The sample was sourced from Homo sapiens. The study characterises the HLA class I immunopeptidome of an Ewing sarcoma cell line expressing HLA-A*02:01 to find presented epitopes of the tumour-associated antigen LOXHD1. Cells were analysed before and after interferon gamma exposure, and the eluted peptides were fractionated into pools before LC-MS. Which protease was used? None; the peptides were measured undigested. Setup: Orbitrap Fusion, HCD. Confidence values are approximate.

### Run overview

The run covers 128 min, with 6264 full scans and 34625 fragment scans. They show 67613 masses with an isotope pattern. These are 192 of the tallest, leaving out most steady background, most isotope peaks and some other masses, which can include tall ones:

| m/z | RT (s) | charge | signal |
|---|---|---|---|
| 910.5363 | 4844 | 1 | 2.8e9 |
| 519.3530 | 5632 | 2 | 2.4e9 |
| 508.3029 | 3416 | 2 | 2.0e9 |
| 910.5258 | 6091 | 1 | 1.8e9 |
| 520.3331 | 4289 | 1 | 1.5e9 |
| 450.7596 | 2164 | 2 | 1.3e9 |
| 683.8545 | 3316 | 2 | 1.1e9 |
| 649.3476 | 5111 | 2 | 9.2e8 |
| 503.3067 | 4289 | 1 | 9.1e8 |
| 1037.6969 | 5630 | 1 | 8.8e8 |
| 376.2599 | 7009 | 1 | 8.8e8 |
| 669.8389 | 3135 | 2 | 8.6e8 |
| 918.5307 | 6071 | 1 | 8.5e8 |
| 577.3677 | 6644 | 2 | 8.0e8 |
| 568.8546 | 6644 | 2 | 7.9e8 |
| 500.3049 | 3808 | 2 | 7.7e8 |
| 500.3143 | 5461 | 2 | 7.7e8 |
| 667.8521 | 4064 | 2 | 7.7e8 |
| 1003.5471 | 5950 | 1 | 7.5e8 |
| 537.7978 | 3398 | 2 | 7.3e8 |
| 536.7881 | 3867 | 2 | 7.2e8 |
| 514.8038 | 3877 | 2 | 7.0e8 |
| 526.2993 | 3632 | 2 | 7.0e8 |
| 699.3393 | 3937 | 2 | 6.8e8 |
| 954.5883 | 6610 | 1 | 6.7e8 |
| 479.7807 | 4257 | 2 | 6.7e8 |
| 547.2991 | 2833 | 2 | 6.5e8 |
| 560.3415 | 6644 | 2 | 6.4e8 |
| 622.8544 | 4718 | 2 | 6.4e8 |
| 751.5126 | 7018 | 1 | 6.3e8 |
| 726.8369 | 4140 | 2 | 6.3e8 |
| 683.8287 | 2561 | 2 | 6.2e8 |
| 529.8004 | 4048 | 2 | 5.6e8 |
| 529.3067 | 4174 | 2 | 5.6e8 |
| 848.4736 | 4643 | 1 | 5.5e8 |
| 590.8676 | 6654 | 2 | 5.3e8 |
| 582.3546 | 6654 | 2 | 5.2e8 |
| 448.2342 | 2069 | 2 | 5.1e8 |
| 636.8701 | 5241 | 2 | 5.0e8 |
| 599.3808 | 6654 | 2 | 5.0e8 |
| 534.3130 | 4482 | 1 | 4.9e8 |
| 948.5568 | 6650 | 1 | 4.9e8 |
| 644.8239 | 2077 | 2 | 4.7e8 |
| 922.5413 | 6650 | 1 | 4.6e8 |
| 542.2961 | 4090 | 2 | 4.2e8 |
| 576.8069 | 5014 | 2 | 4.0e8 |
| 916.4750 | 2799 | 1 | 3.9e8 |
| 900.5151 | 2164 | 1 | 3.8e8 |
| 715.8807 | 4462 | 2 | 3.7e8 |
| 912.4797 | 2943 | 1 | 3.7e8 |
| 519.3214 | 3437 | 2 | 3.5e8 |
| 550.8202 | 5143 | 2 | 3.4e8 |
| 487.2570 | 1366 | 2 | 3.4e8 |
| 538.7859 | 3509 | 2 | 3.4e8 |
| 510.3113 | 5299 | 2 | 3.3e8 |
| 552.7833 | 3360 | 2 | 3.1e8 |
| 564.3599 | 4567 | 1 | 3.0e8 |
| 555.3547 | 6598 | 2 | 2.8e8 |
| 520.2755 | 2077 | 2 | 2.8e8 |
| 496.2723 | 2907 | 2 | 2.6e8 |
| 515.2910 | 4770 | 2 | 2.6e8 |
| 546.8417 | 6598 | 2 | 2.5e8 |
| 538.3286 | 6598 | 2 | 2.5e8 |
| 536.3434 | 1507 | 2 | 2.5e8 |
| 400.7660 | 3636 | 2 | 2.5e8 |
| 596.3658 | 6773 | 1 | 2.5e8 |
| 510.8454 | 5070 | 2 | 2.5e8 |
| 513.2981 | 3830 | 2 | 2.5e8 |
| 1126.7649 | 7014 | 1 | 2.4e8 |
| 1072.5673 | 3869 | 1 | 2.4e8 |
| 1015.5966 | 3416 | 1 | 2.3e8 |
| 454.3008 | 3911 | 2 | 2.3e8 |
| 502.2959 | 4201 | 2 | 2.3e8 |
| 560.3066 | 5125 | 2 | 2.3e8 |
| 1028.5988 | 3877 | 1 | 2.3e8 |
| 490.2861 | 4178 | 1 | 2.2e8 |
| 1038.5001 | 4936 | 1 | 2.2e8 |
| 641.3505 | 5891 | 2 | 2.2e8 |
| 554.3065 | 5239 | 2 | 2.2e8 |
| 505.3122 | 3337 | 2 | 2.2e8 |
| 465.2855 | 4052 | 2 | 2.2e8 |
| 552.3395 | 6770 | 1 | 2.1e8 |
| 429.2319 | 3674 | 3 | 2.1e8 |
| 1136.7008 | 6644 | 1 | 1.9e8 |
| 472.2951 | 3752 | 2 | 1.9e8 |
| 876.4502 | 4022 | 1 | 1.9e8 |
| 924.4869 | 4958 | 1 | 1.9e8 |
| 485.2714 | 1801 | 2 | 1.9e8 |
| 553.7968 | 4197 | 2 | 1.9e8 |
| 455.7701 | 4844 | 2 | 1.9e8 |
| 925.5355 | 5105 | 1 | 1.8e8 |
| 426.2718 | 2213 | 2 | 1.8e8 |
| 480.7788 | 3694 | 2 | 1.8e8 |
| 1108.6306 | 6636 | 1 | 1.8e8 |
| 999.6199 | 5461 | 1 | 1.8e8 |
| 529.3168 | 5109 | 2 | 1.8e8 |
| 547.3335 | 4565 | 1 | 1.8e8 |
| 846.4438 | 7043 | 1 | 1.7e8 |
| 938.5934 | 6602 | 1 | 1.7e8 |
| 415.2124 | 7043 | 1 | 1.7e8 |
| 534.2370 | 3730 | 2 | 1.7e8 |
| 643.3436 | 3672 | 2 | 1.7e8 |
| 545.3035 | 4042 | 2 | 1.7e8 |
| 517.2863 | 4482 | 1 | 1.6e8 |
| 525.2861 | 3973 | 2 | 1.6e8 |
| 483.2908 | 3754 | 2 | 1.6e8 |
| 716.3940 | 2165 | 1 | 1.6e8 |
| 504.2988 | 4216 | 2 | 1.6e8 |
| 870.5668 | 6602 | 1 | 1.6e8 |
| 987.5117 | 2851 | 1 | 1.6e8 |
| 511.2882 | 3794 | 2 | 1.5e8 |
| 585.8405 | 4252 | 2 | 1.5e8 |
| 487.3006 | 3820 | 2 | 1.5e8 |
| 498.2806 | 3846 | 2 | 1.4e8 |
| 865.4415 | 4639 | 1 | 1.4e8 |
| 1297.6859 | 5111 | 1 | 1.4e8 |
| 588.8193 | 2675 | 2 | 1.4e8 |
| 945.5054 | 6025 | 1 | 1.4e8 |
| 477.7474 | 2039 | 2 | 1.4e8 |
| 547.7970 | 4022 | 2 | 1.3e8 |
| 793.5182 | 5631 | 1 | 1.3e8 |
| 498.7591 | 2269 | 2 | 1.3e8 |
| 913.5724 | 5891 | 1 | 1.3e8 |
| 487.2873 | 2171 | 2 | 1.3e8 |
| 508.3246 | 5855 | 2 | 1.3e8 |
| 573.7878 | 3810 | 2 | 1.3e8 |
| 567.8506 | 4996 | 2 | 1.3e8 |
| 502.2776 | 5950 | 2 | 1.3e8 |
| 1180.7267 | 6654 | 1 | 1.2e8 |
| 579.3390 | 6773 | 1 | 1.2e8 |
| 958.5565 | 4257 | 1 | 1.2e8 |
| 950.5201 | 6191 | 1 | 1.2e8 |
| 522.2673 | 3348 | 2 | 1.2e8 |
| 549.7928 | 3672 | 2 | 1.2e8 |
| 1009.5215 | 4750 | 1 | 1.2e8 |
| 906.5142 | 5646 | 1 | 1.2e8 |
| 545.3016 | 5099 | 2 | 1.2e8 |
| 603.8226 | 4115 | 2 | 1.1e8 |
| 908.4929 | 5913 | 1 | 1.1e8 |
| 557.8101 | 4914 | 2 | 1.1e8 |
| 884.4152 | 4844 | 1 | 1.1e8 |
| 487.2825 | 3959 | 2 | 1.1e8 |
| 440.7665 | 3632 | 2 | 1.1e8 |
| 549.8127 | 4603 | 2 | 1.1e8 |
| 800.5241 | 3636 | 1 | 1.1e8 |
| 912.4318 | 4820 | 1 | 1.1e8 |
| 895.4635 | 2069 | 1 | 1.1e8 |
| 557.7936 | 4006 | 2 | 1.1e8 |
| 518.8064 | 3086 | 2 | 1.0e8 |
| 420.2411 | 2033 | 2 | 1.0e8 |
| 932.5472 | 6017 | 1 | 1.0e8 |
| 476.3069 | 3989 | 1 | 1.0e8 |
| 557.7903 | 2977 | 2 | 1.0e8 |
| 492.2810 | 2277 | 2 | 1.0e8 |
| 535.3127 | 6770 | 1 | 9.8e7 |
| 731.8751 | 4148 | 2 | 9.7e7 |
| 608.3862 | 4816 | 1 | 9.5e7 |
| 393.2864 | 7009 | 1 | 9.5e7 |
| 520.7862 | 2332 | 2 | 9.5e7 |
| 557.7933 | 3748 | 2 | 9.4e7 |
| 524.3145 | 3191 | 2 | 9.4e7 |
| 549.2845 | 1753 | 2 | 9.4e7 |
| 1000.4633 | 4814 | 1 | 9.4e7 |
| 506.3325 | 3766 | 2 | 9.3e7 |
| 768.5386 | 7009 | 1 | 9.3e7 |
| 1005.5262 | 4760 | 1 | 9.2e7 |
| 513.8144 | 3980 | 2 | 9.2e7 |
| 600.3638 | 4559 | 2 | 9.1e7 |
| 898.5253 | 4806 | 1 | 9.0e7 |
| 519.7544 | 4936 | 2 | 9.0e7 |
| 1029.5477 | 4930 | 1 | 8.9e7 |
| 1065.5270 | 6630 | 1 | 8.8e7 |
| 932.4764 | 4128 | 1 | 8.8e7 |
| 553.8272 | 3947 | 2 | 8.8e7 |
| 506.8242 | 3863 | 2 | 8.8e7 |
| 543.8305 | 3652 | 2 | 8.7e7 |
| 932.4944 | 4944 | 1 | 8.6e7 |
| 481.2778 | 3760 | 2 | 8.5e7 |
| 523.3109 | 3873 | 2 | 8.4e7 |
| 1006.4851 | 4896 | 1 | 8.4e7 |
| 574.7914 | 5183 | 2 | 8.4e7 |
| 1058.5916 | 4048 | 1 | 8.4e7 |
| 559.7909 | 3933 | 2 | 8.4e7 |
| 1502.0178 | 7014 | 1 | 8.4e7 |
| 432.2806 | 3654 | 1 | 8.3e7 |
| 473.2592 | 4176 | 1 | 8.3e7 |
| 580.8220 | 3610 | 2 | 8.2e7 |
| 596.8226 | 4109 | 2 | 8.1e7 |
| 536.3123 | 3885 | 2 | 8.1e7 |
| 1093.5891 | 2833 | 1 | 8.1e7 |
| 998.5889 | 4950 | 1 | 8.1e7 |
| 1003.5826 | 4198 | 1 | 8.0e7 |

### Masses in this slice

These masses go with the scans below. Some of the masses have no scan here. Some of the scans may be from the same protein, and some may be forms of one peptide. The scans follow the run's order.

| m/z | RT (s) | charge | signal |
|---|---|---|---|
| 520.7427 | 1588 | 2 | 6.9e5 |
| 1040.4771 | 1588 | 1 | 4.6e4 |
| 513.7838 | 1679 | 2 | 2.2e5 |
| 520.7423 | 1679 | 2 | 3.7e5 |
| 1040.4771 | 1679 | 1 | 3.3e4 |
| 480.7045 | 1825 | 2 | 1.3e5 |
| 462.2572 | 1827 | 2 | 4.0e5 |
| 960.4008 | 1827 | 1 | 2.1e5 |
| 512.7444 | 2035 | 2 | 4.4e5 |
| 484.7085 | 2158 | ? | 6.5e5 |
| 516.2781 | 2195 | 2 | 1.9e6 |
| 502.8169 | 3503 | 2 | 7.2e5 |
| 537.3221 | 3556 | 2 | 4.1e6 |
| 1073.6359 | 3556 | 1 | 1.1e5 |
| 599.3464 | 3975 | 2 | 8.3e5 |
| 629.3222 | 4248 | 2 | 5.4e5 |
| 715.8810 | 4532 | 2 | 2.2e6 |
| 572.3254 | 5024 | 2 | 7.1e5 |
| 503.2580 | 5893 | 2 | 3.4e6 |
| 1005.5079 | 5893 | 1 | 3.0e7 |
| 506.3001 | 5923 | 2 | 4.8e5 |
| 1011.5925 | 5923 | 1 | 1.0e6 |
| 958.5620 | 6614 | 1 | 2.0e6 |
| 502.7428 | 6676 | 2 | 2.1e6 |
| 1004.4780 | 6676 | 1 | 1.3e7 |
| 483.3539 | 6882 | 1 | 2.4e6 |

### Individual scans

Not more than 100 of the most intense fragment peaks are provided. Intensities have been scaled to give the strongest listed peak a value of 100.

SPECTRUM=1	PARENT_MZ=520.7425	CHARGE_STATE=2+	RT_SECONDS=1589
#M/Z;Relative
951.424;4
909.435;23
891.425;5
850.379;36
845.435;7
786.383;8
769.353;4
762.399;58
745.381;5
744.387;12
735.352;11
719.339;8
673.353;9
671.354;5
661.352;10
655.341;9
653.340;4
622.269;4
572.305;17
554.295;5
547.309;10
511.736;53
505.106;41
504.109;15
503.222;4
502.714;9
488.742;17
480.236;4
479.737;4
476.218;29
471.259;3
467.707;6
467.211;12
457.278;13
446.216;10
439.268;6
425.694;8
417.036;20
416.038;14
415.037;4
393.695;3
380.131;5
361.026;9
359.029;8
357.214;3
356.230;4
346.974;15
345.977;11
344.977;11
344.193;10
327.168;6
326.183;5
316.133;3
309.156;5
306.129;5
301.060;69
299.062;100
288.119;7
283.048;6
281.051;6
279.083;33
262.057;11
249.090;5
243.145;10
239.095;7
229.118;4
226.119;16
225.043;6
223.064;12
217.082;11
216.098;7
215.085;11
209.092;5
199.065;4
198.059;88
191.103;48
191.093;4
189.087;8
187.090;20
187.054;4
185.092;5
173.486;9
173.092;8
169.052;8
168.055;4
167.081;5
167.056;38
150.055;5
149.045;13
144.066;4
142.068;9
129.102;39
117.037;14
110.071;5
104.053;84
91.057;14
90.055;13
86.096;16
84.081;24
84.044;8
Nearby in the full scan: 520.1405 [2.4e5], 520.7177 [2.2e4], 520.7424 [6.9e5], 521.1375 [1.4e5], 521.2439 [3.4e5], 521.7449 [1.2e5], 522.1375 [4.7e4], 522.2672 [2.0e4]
Assignments: y1 = 90.055, y2 = 191.103, y3 = 306.129, y5 = 547.309, y6 = 661.352, y7 = 762.399, y8 = 909.435, b2 = 279.083, b3 = 380.131, b5 = 622.269, b6 = 735.352, b7 = 850.379, b7 2+ = 425.694, b8 = 951.424, b8 2+ = 476.218, y2-H2O = 173.092, y3-H2O = 288.119, y7-H2O = 744.387, y8-CH4SO = 845.435, y8-H2O = 891.425, y8-H2O 2+ = 446.216, b2-CH4SO = 215.085, b3-CH4SO = 316.133, b6-CH4SO = 671.354, b7-CH4SO = 786.383, b8-H2O 2+ = 467.211, b8-NH3 2+ = 467.707, parent-CH4SO 2+ = 488.742, parent-H2O 2+ = 511.736, internal TNK-H2O = 326.183, internal TNK = 344.193, internal NKL = 356.230, internal KLD = 357.214, internal TNKL = 457.278, internal NKLD = 471.259, imm K-NH3 = 84.081, imm L/I = 86.096, imm M = 104.053
Match: MM[+15.9949]TNKLDTA (prob. 99%)
Protein: Transmembrane protein 33 (TMEM33, P57088)

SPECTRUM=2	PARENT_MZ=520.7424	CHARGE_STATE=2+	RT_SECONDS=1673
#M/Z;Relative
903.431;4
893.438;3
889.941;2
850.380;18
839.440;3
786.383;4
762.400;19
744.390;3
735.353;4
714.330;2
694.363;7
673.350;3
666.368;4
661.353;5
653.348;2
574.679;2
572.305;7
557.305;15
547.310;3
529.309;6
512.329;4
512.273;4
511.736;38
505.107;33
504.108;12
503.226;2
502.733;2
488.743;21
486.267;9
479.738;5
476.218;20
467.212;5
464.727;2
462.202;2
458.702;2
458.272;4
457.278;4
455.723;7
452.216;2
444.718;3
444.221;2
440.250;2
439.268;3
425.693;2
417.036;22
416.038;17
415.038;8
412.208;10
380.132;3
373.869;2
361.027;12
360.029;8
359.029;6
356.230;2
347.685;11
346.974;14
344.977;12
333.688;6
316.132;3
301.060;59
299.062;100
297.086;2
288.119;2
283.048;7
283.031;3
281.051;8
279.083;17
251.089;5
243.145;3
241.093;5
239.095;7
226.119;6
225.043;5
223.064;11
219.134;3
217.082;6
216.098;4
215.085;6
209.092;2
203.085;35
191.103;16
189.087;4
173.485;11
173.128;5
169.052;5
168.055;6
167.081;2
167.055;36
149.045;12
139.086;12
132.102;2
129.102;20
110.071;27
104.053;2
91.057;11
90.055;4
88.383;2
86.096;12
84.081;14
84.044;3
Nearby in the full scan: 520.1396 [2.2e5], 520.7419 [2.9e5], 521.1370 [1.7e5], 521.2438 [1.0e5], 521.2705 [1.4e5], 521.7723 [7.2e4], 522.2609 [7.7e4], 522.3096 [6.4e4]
Same precursor as scan 1. A modification may sit on another residue here, which would move the fragments between the two sites. The peaks in common include scan 1's b7, b7 2+, b8 2+, y1, y2, y5, y6 and y7.
Assignments: y1 = 90.055, y2 = 191.103, y5 = 547.310, y6 = 661.353, y7 = 762.400, y8 = 893.438, b2 = 279.083, b3 = 380.132, b6 = 735.353, b7 = 850.380, b7 2+ = 425.693, b8 2+ = 476.218, y3-H2O = 288.119, y7-H2O = 744.390, b2-CH4SO = 215.085, b3-CH4SO = 316.132, b7-CH4SO = 786.383, b8-H2O 2+ = 467.212, a2 = 251.089, parent-CH4SO 2+ = 488.743, parent-H2O 2+ = 511.736, imm K-NH3 = 84.081, imm L/I = 86.096, imm M = 104.053
Match: M[+15.9949]MTNKLDTA (prob. 90%); MM[+15.9949]TNKLDTA (prob. 5%)
The fragments leave the site open.
Protein: Transmembrane protein 33 (TMEM33, P57088)

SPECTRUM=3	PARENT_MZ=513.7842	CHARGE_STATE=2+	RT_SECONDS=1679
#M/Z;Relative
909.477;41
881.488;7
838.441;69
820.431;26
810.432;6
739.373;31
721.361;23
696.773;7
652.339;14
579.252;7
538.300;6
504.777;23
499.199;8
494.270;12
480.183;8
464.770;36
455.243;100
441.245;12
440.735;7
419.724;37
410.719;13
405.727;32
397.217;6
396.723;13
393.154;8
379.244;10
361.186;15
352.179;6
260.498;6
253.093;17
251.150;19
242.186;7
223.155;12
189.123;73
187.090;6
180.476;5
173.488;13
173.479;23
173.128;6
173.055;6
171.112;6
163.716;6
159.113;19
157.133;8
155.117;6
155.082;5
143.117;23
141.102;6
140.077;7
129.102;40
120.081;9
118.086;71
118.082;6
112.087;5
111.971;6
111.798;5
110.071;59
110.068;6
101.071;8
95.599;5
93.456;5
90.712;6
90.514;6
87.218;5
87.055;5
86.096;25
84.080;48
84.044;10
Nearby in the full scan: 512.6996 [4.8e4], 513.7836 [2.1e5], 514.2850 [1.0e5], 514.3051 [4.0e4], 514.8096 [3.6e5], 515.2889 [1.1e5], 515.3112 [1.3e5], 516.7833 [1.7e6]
Assignments: y1 = 118.086, y2 = 189.123, b2 = 242.186, b3 = 379.244, b4 = 494.270, b6 = 652.339, b7 = 739.373, b8 = 838.441, b8 2+ = 419.724, b9 = 909.477, b9 2+ = 455.243, y2-H2O = 171.112, b7-H2O = 721.361, b7-H2O 2+ = 361.186, b8-H2O = 820.431, b8-H2O 2+ = 410.719, a9 = 881.488, parent-H2O 2+ = 504.777, internal DG = 173.055, internal LH-CO = 223.155, internal LH = 251.150, internal HD = 253.093, imm K-NH3 = 84.080, imm L/I = 86.096, imm H = 110.071
Match: KLHDGTSVAV (prob. 99%)
Protein: Uncharacterized aarF domain-containing protein kinase 5 (ADCK5, Q3MIX3)

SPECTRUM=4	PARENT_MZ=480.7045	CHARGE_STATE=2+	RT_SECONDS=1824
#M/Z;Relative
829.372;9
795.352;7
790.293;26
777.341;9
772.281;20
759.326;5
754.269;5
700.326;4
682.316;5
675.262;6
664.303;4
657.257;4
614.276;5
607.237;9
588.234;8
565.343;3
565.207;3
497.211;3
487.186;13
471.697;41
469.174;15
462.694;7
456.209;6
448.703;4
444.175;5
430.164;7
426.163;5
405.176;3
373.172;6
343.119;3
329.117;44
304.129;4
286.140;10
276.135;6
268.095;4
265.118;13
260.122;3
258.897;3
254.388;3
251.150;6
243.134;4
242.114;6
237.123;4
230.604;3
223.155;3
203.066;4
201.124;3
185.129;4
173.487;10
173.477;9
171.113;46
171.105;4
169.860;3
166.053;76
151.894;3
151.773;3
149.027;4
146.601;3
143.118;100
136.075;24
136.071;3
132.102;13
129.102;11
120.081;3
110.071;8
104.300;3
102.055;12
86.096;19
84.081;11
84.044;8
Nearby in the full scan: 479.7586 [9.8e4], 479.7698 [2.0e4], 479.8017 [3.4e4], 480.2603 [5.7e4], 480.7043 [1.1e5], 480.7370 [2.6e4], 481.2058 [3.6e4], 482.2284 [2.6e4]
Assignments: y1 = 166.053, y2 = 329.117, y3 = 430.164, y4 = 487.186, y5 = 588.234, y6 = 675.262, y7 = 790.293, b2 = 171.113, b3 = 286.140, b4 = 373.172, b8 = 795.352, y1-CH4SO = 102.055, y2-CH4SO = 265.118, y4-H2O = 469.174, y6-H2O = 657.257, y7-H2O = 772.281, b5-H2O = 456.209, b7-H2O = 614.276, b8-H2O = 777.341, a2 = 143.118, parent-CH4SO 2+ = 448.703, parent-H2O 2+ = 471.697, internal DS = 203.066, internal TGT-H2O = 242.114, internal TGT = 260.122, imm Y = 136.075
Match: AVDSTGTYM[+15.9949] (prob. 99%)
Protein: WD repeat-containing protein 46 (WDR46, O15213)

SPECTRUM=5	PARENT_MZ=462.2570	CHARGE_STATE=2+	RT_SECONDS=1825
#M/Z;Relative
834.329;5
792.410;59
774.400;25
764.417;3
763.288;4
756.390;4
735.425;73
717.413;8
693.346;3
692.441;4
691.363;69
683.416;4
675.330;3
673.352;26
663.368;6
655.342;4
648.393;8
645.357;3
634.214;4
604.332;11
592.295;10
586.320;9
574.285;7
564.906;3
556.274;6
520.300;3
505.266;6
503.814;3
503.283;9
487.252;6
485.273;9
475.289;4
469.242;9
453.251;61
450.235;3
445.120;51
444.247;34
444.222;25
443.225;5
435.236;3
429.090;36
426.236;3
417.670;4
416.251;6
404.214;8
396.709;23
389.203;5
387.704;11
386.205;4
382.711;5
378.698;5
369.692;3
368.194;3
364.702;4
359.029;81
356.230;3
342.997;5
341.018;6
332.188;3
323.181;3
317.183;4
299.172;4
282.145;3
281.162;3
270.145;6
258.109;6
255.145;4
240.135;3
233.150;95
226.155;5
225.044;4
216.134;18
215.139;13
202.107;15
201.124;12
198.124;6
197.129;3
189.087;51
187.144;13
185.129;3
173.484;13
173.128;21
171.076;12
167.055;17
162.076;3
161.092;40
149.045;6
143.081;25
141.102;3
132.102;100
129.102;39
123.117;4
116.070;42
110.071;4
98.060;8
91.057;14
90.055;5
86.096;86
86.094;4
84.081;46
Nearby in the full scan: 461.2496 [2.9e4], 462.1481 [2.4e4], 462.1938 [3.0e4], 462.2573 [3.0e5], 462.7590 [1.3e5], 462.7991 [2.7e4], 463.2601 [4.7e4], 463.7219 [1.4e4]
Assignments: y1 = 132.102, y2 = 233.150, y5 = 520.300, y6 = 648.393, y7 = 735.425, b2 = 189.087, b4 = 404.214, b5 = 505.266, b6 = 592.295, b7 = 691.363, b8 = 792.410, b8 2+ = 396.709, y2-H2O = 215.139, y7-H2O = 717.413, b2-H2O = 171.076, b3-H2O = 258.109, b4-H2O = 386.205, b5-H2O = 487.252, b6-H2O = 574.285, b7-H2O = 673.352, b8-H2O = 774.400, b8-H2O 2+ = 387.704, a2 = 161.092, a7 = 663.368, a8 = 764.417, parent-H2O 2+ = 453.251, internal VT-CO = 173.128, internal SK-H2O = 198.124, internal VT = 201.124, internal SK = 216.134, internal TSK-H2O = 299.172, internal TSK = 317.183, internal TSVT = 389.203, internal KTSV = 416.251, imm K-NH3 = 84.081, imm L/I = 86.096
Match: STSKTSVTL (prob. 99%)
Protein: TGF-beta-activated kinase 1 and MAP3K7-binding protein 1 (TAB1, Q15750)

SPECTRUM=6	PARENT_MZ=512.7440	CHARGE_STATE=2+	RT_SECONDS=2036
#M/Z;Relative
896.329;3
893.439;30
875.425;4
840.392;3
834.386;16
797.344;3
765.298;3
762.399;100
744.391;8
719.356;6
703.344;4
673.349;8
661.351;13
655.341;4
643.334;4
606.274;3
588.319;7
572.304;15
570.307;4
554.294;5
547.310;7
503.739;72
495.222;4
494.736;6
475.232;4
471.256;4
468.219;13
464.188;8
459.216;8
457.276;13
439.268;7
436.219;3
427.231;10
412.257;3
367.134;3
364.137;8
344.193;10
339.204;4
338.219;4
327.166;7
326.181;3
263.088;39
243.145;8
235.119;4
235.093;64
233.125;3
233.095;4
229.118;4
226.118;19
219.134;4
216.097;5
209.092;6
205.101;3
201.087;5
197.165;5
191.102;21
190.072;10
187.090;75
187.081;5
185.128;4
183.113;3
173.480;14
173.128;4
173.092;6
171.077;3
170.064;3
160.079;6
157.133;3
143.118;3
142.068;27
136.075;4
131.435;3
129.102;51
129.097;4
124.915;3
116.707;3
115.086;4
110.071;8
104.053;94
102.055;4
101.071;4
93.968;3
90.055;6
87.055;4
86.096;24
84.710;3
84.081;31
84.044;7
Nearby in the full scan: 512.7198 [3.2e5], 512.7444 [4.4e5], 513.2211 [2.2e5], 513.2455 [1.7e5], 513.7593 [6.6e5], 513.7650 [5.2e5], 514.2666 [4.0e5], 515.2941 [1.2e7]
Compared with scan 2, this peptide measures about 16.00 Da lighter. Recurring here: that scan's y1, y2, y5, y6, y7 and y8. Shifted by that mass, divided by the ion's charge: that scan's b2 to 263.088, b3 to 364.137, b6 to 719.356, b7 to 834.386, b8 2+ to 468.219.
Assignments: y1 = 90.055, y2 = 191.102, y5 = 547.310, y6 = 661.351, y7 = 762.399, y8 = 893.439, b2 = 263.088, b3 = 364.137, b5 = 606.274, b6 = 719.356, b7 = 834.386, b8 2+ = 468.219, y2-H2O = 173.092, y7-H2O = 744.391, y8-H2O = 875.425, b8-H2O 2+ = 459.216, a2 = 235.093, parent-H2O 2+ = 503.739, internal MT-CO = 205.101, internal TN = 216.097, internal LD = 229.118, internal MT = 233.095, internal NK = 243.145, internal TNK-H2O = 326.181, internal TNK = 344.193, internal TNKL = 457.276, internal NKLD = 471.256, internal MTNK = 475.232, imm K-NH3 = 84.081, imm L/I = 86.096, imm N = 87.055, imm M = 104.053
Match: MMTNKLDTA (prob. 99%)
Protein: Transmembrane protein 33 (TMEM33, P57088)

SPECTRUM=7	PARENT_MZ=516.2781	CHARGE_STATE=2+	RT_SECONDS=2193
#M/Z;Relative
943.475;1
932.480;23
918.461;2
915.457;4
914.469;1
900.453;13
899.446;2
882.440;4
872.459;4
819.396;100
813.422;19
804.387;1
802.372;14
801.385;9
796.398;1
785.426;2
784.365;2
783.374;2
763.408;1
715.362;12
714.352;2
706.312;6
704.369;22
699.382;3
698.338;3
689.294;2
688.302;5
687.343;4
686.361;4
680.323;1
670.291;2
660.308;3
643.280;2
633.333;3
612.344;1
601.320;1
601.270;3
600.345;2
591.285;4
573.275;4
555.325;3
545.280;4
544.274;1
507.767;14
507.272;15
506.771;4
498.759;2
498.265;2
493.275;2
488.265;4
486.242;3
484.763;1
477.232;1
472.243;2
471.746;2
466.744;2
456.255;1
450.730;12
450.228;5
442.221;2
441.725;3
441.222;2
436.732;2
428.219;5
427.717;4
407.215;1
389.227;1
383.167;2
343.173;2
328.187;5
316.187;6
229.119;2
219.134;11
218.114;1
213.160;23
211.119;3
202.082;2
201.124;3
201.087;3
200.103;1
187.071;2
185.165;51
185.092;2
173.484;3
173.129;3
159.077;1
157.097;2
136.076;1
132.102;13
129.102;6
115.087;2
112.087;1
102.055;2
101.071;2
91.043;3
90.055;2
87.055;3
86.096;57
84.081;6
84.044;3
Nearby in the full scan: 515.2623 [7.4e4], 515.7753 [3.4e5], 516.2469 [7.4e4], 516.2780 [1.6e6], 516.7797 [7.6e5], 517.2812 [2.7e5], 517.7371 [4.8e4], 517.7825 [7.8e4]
Assignments: y1 = 132.102, y2 = 219.134, y5 = 477.232, y6 = 633.333, y7 = 704.369, y8 = 819.396, y9 = 932.480, y9 2+ = 466.744, b2 = 213.160, b3 = 328.187, b5 = 555.325, b6 = 612.344, b7 = 699.382, b8 = 813.422, b8 2+ = 407.215, b9 = 900.453, b9 2+ = 450.730, y2-H2O = 201.124, y7-H2O = 686.361, y7-NH3 = 687.343, y8-H2O = 801.385, y8-NH3 = 802.372, y9-H2O = 914.469, y9-NH3 = 915.457, b8-NH3 = 796.398, b9-H2O = 882.440, b9-H2O 2+ = 441.725, b9-NH3 2+ = 442.221, a2 = 185.165, a8 = 785.426, a9 = 872.459, parent-H2O 2+ = 507.272, parent-NH3 2+ = 507.767, internal DA-CO = 159.077, internal DA = 187.071, internal SN = 202.082, internal LD = 229.119, internal DAR = 343.173, internal LDAR = 456.255, imm L/I = 86.096, imm N = 87.055, imm R-NH3 = 112.087
Match: VLDARGSNSL (prob. 99%)
Protein: Transmembrane protein 33 (TMEM33, P57088)
Another precursor seems to contribute: KIEETNPSL [z=2] - y3 = 316.187, b5 = 601.320, b6 = 715.362, b8 = 899.446

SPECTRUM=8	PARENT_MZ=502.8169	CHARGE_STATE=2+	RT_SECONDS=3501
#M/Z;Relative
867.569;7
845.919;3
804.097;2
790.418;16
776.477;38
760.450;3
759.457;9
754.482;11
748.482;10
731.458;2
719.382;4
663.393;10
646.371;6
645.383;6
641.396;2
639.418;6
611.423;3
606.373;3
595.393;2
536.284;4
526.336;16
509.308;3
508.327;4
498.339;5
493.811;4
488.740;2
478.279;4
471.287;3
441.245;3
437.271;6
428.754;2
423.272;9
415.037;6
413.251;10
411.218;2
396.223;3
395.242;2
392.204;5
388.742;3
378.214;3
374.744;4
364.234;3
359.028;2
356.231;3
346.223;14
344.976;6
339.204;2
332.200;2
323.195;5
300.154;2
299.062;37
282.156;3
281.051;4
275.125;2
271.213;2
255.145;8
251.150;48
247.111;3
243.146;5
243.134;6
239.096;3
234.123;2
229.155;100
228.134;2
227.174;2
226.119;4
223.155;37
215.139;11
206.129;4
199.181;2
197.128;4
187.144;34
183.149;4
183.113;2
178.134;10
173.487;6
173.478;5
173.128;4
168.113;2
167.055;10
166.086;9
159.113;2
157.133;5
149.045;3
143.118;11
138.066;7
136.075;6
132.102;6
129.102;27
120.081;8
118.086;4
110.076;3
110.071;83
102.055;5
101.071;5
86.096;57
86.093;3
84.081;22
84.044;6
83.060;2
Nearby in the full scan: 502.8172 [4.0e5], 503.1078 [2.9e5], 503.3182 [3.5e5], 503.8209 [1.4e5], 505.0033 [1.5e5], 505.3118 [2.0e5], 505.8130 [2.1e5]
Assignments: y1 = 132.102, y2 = 229.155, y6 = 641.396, y7 = 754.482, y8 = 867.569, b2 = 251.150, b3 = 364.234, b4 = 478.279, b5 = 606.373, b6 = 663.393, b6 2+ = 332.200, b7 = 776.477, b7 2+ = 388.742, b8 2+ = 437.271, b3-H2O = 346.223, b6-H2O = 645.383, b6-NH3 = 646.371, b6-H2O 2+ = 323.195, b7-NH3 = 759.457, b8-NH3 2+ = 428.754, a2 = 223.155, a7 = 748.482, parent-H2O 2+ = 493.811, internal LL-CO = 199.181, internal LL = 227.174, internal LN = 228.134, internal NK = 243.146, internal LNK = 356.231, internal LNKG = 413.251, imm K-NH3 = 84.081, imm L/I = 86.096, imm H = 110.071
Match: HLLNKGLPL (prob. 99%)
Protein: C-terminal-binding protein 1 (CTBP1, Q13363)

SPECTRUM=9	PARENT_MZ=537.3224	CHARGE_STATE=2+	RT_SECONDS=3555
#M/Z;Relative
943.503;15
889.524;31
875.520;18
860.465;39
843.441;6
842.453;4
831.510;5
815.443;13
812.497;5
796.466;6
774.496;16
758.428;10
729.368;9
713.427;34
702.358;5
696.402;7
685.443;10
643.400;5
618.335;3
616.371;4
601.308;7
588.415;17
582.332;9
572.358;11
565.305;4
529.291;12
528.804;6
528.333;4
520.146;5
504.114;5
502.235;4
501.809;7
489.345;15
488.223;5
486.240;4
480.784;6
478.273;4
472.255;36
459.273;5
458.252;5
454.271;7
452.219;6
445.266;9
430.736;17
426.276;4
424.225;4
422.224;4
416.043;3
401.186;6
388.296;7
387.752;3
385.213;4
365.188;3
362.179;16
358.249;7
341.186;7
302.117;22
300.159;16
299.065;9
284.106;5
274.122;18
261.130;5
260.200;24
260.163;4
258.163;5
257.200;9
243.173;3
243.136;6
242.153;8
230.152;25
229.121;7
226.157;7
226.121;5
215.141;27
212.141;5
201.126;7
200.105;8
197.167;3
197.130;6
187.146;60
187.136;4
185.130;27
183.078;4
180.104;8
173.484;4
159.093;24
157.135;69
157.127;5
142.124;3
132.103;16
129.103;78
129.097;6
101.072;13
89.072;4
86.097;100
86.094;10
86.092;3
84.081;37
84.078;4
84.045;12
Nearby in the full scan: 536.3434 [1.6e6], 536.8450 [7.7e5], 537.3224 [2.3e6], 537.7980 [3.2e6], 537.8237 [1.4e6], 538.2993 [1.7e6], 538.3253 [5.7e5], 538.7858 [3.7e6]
Assignments: y1 = 132.103, y2 = 260.200, y3 = 388.296, y4 = 489.345, y5 = 588.415, y6 = 774.496, y6 2+ = 387.752, y7 = 889.524, y7 2+ = 445.266, y8 2+ = 501.809, b2 = 185.130, b3 = 300.159, b4 = 486.240, y2-NH3 = 243.173, a2 = 157.135, internal TKK = 358.249, internal DWV = 401.186, internal DWVT = 502.235, imm K-NH3 = 84.081, imm L/I = 86.097, imm W = 159.093
Match: ALDWVTKKL (prob. 99%)
Protein: WD repeat-containing protein 46 (WDR46, O15213)
Another precursor seems to contribute: TIM[+15.9949]PKDIQL [z=2] - b2 = 215.141, y2 = 260.163, b3 = 362.179, y5 = 616.371, b6 = 702.358, y6 = 713.427, b7 = 815.443, y7 = 860.465, b8 = 943.503

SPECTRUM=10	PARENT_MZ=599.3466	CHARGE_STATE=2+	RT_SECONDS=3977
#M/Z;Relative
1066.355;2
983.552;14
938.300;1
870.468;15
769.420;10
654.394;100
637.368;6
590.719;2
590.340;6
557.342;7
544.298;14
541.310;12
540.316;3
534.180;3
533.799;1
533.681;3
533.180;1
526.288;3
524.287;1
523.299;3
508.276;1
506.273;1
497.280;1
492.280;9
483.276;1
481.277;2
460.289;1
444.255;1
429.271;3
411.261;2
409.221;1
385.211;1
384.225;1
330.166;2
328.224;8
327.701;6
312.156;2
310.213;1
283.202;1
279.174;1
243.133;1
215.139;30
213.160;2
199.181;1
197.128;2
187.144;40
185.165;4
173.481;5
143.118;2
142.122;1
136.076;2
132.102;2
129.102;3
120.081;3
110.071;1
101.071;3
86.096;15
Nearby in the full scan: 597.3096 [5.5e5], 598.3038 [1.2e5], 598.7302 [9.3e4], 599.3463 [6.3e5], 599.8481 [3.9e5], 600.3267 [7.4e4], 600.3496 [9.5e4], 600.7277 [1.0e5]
Assignments: y1 = 132.102, y4 = 460.289, y5 = 557.342, y5 2+ = 279.174, y6 = 654.394, y6 2+ = 327.701, y7 = 769.420, y7 2+ = 385.211, y8 = 870.468, y9 = 983.552, y9 2+ = 492.280, b2 = 215.139, b3 = 328.224, b4 = 429.271, b5 = 544.298, b10 2+ = 533.799, y5-NH3 = 540.316, y6-NH3 = 637.368, y9-H2O 2+ = 483.276, b2-H2O = 197.128, b3-H2O = 310.213, b4-H2O = 411.261, b5-H2O = 526.288, a2 = 187.144, parent-H2O 2+ = 590.340, internal LTD-H2O = 312.156, internal LTD = 330.166, internal PPTAR = 523.299, imm L/I = 86.096
Match: TLLTDPPTARL (prob. 99%)
Protein: Vacuolar protein sorting-associated protein 11 homolog (VPS11, Q9H270)

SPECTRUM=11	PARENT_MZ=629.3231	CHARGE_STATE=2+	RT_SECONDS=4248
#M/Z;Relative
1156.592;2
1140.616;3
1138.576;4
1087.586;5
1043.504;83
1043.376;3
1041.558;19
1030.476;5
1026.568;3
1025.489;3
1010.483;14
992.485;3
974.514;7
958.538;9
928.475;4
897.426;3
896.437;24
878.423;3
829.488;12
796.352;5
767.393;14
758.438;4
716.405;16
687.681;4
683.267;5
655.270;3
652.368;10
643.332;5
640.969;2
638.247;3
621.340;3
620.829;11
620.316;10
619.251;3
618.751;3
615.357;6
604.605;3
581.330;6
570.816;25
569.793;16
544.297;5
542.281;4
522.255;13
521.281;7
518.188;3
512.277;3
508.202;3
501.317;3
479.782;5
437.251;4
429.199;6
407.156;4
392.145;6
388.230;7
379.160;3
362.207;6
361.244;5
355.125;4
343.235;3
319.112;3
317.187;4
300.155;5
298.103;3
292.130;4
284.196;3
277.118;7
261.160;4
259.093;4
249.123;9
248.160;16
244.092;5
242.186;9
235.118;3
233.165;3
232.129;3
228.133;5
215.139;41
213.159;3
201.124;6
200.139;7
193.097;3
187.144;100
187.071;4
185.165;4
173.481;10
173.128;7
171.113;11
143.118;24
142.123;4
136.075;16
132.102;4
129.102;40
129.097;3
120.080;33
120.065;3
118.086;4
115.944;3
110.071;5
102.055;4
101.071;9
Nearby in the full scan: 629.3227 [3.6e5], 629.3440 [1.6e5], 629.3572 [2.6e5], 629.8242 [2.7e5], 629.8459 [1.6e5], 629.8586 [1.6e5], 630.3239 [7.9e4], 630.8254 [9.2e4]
Assignments: y1 = 120.065, y2 = 248.160, y3 = 361.244, y5 = 581.330, y6 = 652.368, y7 = 767.393, y8 = 896.437, y9 = 1043.504, y9 2+ = 522.255, y10 = 1156.592, b2 = 215.139, b3 = 362.207, b9 = 1010.483, b10 = 1138.576, b10 2+ = 569.793, y1-H2O = 102.055, y3-H2O = 343.235, y8-H2O = 878.423, y9-H2O = 1025.489, a2 = 187.144, parent-H2O 2+ = 620.316, internal DA = 187.071, internal LF-CO = 233.165, internal LK = 242.186, internal DAG = 244.092, internal FE-CO = 249.123, internal LF = 261.160, internal FE = 277.118, internal AGY = 292.130, internal FED = 392.145, internal DAGY = 407.156, imm F = 120.080, imm Y = 136.075
Match: TLFEDAGYLKT (prob. 99%)
Protein: N-acetylglucosamine-1-phosphotransferase subunit gamma (GNPTG, Q9UJJ9)
Another precursor seems to contribute: GLEELTNIRNV [z=2] - y1 = 118.086, b2 = 171.113, y2 = 232.129, b3 = 300.155, y3 = 388.230, b4 = 429.199, y4 = 501.317, b5 = 542.281, y5 = 615.357, b6 = 643.332, y6 = 716.405, y7 = 829.488

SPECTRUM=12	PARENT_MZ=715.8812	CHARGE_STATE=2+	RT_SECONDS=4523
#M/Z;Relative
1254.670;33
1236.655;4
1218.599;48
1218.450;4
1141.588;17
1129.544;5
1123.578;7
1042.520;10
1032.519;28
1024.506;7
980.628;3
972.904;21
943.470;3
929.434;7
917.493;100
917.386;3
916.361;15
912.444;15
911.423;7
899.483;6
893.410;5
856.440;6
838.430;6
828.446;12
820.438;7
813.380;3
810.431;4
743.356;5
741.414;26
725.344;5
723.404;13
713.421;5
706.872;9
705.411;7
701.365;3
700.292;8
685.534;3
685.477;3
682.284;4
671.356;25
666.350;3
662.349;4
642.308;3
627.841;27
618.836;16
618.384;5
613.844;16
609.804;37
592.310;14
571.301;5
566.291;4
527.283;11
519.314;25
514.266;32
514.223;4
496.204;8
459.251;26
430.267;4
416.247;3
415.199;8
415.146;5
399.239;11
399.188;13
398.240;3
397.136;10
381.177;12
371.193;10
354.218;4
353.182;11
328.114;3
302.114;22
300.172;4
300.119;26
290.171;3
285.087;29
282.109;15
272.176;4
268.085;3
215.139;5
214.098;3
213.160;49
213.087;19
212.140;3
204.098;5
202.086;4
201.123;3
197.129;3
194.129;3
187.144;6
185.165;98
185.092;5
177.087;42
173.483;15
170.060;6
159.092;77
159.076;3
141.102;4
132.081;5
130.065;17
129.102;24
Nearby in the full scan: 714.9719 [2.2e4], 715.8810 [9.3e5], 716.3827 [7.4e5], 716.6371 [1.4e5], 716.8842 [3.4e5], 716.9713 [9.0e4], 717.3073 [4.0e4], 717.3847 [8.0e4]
Assignments: none
Match: unassigned

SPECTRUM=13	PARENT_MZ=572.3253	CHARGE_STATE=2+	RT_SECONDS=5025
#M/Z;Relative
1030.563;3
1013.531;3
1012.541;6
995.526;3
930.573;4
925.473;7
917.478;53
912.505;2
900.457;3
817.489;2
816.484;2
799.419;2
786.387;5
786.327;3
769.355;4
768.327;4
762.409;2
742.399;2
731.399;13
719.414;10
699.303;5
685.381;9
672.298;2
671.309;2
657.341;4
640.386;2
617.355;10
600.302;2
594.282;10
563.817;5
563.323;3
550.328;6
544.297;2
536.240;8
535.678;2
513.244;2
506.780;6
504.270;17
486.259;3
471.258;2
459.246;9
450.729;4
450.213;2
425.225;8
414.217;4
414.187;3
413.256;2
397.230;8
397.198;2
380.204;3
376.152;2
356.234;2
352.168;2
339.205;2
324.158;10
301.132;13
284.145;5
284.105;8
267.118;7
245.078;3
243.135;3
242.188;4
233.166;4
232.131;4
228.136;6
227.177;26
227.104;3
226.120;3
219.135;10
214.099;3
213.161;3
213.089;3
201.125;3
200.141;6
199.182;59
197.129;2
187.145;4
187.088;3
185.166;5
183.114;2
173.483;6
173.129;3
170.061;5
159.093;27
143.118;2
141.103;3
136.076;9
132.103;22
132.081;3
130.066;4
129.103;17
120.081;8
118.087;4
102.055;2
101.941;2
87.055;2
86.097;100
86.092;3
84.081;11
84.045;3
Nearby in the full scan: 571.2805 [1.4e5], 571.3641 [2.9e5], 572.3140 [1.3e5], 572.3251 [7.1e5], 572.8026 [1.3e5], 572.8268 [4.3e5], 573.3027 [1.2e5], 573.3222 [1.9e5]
Assignments: y1 = 132.103, y4 = 504.270, y5 = 617.355, y6 = 731.399, y7 = 917.478, y7 2+ = 459.246, y8 = 1030.563, b2 = 227.177, b3 = 413.256, b5 = 640.386, b8 2+ = 506.780, y2-H2O = 243.135, y4-H2O = 486.259, y7-NH3 = 900.457, y7-NH3 2+ = 450.729, y8-NH3 = 1013.531, b8-NH3 = 995.526, a2 = 199.182, parent-H2O 2+ = 563.323, parent-NH3 2+ = 563.817, internal NI-CO = 200.141, internal NI = 228.136, internal IK = 242.188, internal DE = 245.078, internal WN = 301.132, internal NIK = 356.234, internal IWN = 414.217, internal NIKD = 471.258, imm E-H2O = 84.045, imm K-NH3 = 84.081, imm L/I = 86.097, imm N = 87.055, imm E = 102.055, imm W = 159.093
Match: LIWNIKDEL (prob. 99%)
Protein: Poly [ADP-ribose] polymerase 1 (PARP1, P09874)

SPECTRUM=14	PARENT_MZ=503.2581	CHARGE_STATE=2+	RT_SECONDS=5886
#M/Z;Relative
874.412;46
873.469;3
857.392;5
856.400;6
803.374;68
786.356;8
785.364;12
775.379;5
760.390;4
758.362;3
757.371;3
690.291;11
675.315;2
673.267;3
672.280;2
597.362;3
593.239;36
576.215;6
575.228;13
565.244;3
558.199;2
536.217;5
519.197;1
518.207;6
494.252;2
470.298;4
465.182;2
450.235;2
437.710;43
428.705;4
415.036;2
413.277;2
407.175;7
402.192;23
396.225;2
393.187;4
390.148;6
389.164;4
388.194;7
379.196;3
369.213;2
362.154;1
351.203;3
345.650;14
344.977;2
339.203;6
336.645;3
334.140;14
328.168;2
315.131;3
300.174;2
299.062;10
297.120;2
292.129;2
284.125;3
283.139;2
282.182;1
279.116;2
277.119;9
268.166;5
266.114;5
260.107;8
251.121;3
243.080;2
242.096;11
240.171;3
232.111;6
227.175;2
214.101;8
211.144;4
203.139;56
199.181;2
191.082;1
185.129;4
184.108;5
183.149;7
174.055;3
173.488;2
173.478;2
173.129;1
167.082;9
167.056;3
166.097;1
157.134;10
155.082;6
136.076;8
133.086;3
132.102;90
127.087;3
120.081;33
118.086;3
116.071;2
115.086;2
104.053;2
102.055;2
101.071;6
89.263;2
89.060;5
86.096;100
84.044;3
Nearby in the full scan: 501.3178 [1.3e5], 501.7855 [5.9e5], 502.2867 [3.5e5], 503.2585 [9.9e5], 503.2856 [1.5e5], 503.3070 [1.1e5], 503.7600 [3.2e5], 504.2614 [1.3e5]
Assignments: y1 = 132.102, y2 = 203.139, y4 = 413.277, y5 = 470.298, b2 = 260.107, b3 = 407.175, b4 = 536.217, b5 = 593.239, b6 = 690.291, b7 = 803.374, b8 = 874.412, y2-H2O = 185.129, b2-H2O = 242.096, b2-NH3 = 243.080, b3-H2O = 389.164, b3-NH3 = 390.148, b4-H2O = 518.207, b5-H2O = 575.228, b5-NH3 = 576.215, b6-H2O = 672.280, b6-NH3 = 673.267, b7-H2O = 785.364, b7-NH3 = 786.356, b8-H2O = 856.400, b8-NH3 = 857.392, a1 = 101.071, a2 = 232.111, a5 = 565.244, a7 = 775.379, parent-H2O 2+ = 494.252, internal GP-CO = 127.087, internal GP = 155.082, internal PL-CO = 183.149, internal PL = 211.144, internal MF-CO = 251.121, internal EGP-H2O = 266.114, internal GPL = 268.166, internal FE = 277.119, internal MF = 279.116, internal PLA = 282.182, internal EGP = 284.125, internal FEG = 334.140, internal GPLA = 339.203, internal MFEG = 465.182, imm E-H2O = 84.044, imm L/I = 86.096, imm E = 102.055, imm M = 104.053, imm F = 120.081
Match: QMFEGPLAL (prob. 99%)
Protein: Threonylcarbamoyl-AMP synthase (YRDC, Q86U90)

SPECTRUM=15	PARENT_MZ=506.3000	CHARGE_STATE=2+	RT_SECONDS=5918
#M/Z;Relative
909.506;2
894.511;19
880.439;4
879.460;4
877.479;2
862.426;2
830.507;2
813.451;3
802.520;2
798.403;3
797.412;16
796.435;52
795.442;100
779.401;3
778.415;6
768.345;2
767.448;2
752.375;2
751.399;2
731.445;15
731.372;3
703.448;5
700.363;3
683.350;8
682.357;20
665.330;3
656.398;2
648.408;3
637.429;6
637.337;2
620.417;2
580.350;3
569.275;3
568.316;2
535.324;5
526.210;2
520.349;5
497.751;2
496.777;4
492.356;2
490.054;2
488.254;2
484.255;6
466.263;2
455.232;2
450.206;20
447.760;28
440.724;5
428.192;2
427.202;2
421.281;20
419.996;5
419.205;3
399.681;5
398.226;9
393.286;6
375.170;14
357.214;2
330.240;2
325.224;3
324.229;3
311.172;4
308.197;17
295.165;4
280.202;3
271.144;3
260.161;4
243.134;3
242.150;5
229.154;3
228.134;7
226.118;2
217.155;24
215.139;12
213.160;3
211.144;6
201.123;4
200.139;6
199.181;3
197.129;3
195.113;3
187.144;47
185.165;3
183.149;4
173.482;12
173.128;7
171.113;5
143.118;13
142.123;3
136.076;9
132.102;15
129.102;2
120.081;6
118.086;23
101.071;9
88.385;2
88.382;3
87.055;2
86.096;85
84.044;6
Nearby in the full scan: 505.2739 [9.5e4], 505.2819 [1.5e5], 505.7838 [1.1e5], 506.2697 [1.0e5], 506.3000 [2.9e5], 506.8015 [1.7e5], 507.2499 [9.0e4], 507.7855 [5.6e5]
Assignments: y1 = 118.086, y2 = 217.155, y3 = 330.240, y6 = 637.429, b2 = 228.134, b3 = 375.170, b5 = 569.275, b6 = 682.357, b7 = 795.442, b8 = 894.511, b3-CH4SO = 311.172, b6-NH3 = 665.330, b7-CH4SO = 731.445, b7-NH3 = 778.415, b8-NH3 = 877.479, a1 = 87.055, a2 = 200.139, a7 = 767.448, internal PPL = 308.197, internal PLL = 324.229, internal PPLL = 421.281, internal LM[+15.9949]PP = 455.232, internal PPLLV = 520.349, imm L/I = 86.096
Match: NLM[+15.9949]PPLLVV (prob. 99%)
Protein: Vacuolar protein sorting-associated protein 11 homolog (VPS11, Q9H270)

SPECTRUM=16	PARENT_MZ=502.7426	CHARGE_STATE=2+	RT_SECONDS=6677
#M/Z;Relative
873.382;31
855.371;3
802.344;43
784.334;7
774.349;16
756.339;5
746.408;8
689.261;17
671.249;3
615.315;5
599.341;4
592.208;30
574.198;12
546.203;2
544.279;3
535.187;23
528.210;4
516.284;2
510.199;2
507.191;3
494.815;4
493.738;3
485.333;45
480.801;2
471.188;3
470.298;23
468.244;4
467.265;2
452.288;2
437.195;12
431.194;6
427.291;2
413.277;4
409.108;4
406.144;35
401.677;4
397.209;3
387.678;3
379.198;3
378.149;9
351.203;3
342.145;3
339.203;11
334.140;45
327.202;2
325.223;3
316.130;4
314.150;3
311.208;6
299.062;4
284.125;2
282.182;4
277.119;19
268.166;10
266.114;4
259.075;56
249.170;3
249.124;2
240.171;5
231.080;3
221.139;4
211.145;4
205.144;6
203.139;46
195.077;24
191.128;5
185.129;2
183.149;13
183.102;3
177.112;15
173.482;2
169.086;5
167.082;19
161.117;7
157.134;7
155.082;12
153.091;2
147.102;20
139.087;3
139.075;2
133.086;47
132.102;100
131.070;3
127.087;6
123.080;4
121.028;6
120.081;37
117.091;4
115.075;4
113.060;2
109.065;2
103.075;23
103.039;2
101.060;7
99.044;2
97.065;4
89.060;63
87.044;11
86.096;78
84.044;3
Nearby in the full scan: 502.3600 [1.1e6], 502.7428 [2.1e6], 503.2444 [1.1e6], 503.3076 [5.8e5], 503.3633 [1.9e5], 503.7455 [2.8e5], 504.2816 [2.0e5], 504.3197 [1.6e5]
Compared with scan 14, this peptide measures about 1.03 Da lighter. Recurring here: scan 14's y1, y2, y4 and y5. Shifted by that mass: scan 14's b2 to 259.075, b3 to 406.144, b4 to 535.187, b5 to 592.208, b6 to 689.261.
Assignments: y1 = 132.102, y2 = 203.139, y4 = 413.277, y5 = 470.298, y6 = 599.341, y7 = 746.408, b2 = 259.075, b3 = 406.144, b4 = 535.187, b5 = 592.208, b6 = 689.261, b7 = 802.344, b8 = 873.382, y2-H2O = 185.129, b2-CH4SO = 195.077, b3-CH4SO = 342.145, b4-CH4SO = 471.188, b5-CH4SO = 528.210, b5-H2O = 574.198, b6-H2O = 671.249, b7-H2O = 784.334, b8-H2O = 855.371, a1 = 84.044, a2 = 231.080, a3 = 378.149, a4 = 507.191, a7 = 774.349, parent-H2O 2+ = 493.738, internal GP-CO = 127.087, internal GP = 155.082, internal PL-CO = 183.149, internal PL = 211.145, internal FE-CO = 249.124, internal EGP-H2O = 266.114, internal GPL = 268.166, internal FE = 277.119, internal PLA = 282.182, internal EGP = 284.125, internal FEG-H2O = 316.130, internal FEG = 334.140, internal GPLA = 339.203, internal EGPL = 397.209, internal FEGP = 431.194, imm L/I = 86.096, imm F = 120.081
Match: [-17.0265]-QM[+15.9949]FEGPLAL (prob. 99%)
Protein: Threonylcarbamoyl-AMP synthase (YRDC, Q86U90)

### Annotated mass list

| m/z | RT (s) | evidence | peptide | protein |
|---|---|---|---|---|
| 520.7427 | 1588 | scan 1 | MM[+15.9949]TNKLDTA | TMEM33 |
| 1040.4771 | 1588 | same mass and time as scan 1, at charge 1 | MM[+15.9949]TNKLDTA | TMEM33 |
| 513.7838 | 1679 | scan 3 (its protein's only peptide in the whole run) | KLHDGTSVAV | ADCK5 (rests on one peptide) |
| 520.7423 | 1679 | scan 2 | M[+15.9949]MTNKLDTA (site uncertain) | TMEM33 |
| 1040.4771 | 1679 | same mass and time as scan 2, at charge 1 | M[+15.9949]MTNKLDTA (site uncertain) | TMEM33 |
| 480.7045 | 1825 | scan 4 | AVDSTGTYM[+15.9949] | WDR46 |
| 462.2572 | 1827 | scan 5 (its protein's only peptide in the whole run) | STSKTSVTL | TAB1 (rests on one peptide) |
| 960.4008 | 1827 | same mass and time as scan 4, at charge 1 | AVDSTGTYM[+15.9949] | WDR46 |
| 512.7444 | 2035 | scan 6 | MMTNKLDTA | TMEM33 |
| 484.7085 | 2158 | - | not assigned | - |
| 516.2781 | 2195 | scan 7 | VLDARGSNSL | TMEM33 |
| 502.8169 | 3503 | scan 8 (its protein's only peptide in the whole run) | HLLNKGLPL | CTBP1 (rests on one peptide) |
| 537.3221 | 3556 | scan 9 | ALDWVTKKL | WDR46 |
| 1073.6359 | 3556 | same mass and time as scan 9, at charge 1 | ALDWVTKKL | WDR46 |
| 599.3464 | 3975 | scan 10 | TLLTDPPTARL | VPS11 |
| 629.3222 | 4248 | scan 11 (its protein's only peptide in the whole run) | TLFEDAGYLKT | GNPTG (rests on one peptide) |
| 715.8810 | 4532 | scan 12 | not assigned | - |
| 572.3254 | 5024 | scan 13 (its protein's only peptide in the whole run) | LIWNIKDEL | PARP1 (rests on one peptide) |
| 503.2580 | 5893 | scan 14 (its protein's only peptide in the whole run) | QMFEGPLAL | YRDC (rests on one peptide) |
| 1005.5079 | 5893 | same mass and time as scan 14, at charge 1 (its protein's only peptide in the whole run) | QMFEGPLAL | YRDC (rests on one peptide) |
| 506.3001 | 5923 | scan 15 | NLM[+15.9949]PPLLVV | VPS11 |
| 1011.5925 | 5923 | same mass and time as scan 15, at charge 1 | NLM[+15.9949]PPLLVV | VPS11 |
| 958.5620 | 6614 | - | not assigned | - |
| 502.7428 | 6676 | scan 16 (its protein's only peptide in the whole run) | [-17.0265]-QM[+15.9949]FEGPLAL | YRDC (rests on one peptide) |
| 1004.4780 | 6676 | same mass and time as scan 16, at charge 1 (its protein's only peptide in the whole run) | [-17.0265]-QM[+15.9949]FEGPLAL | YRDC (rests on one peptide) |
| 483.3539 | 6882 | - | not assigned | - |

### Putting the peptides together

- Scans 1, 2, 6 and 7: 2 peptides of Transmembrane protein 33 (TMEM33, P57088). These scans cover residues 18-26 and 130-139 of its 247 residues.
- Scans 4 and 9: 2 peptides of WD repeat-containing protein 46 (WDR46, O15213). These scans cover residues 221-229 and 366-374 of its 610 residues.
- Scans 10 and 15: 2 peptides of Vacuolar protein sorting-associated protein 11 homolog (VPS11, Q9H270). These scans cover residues 749-757 and 911-921 of its 941 residues.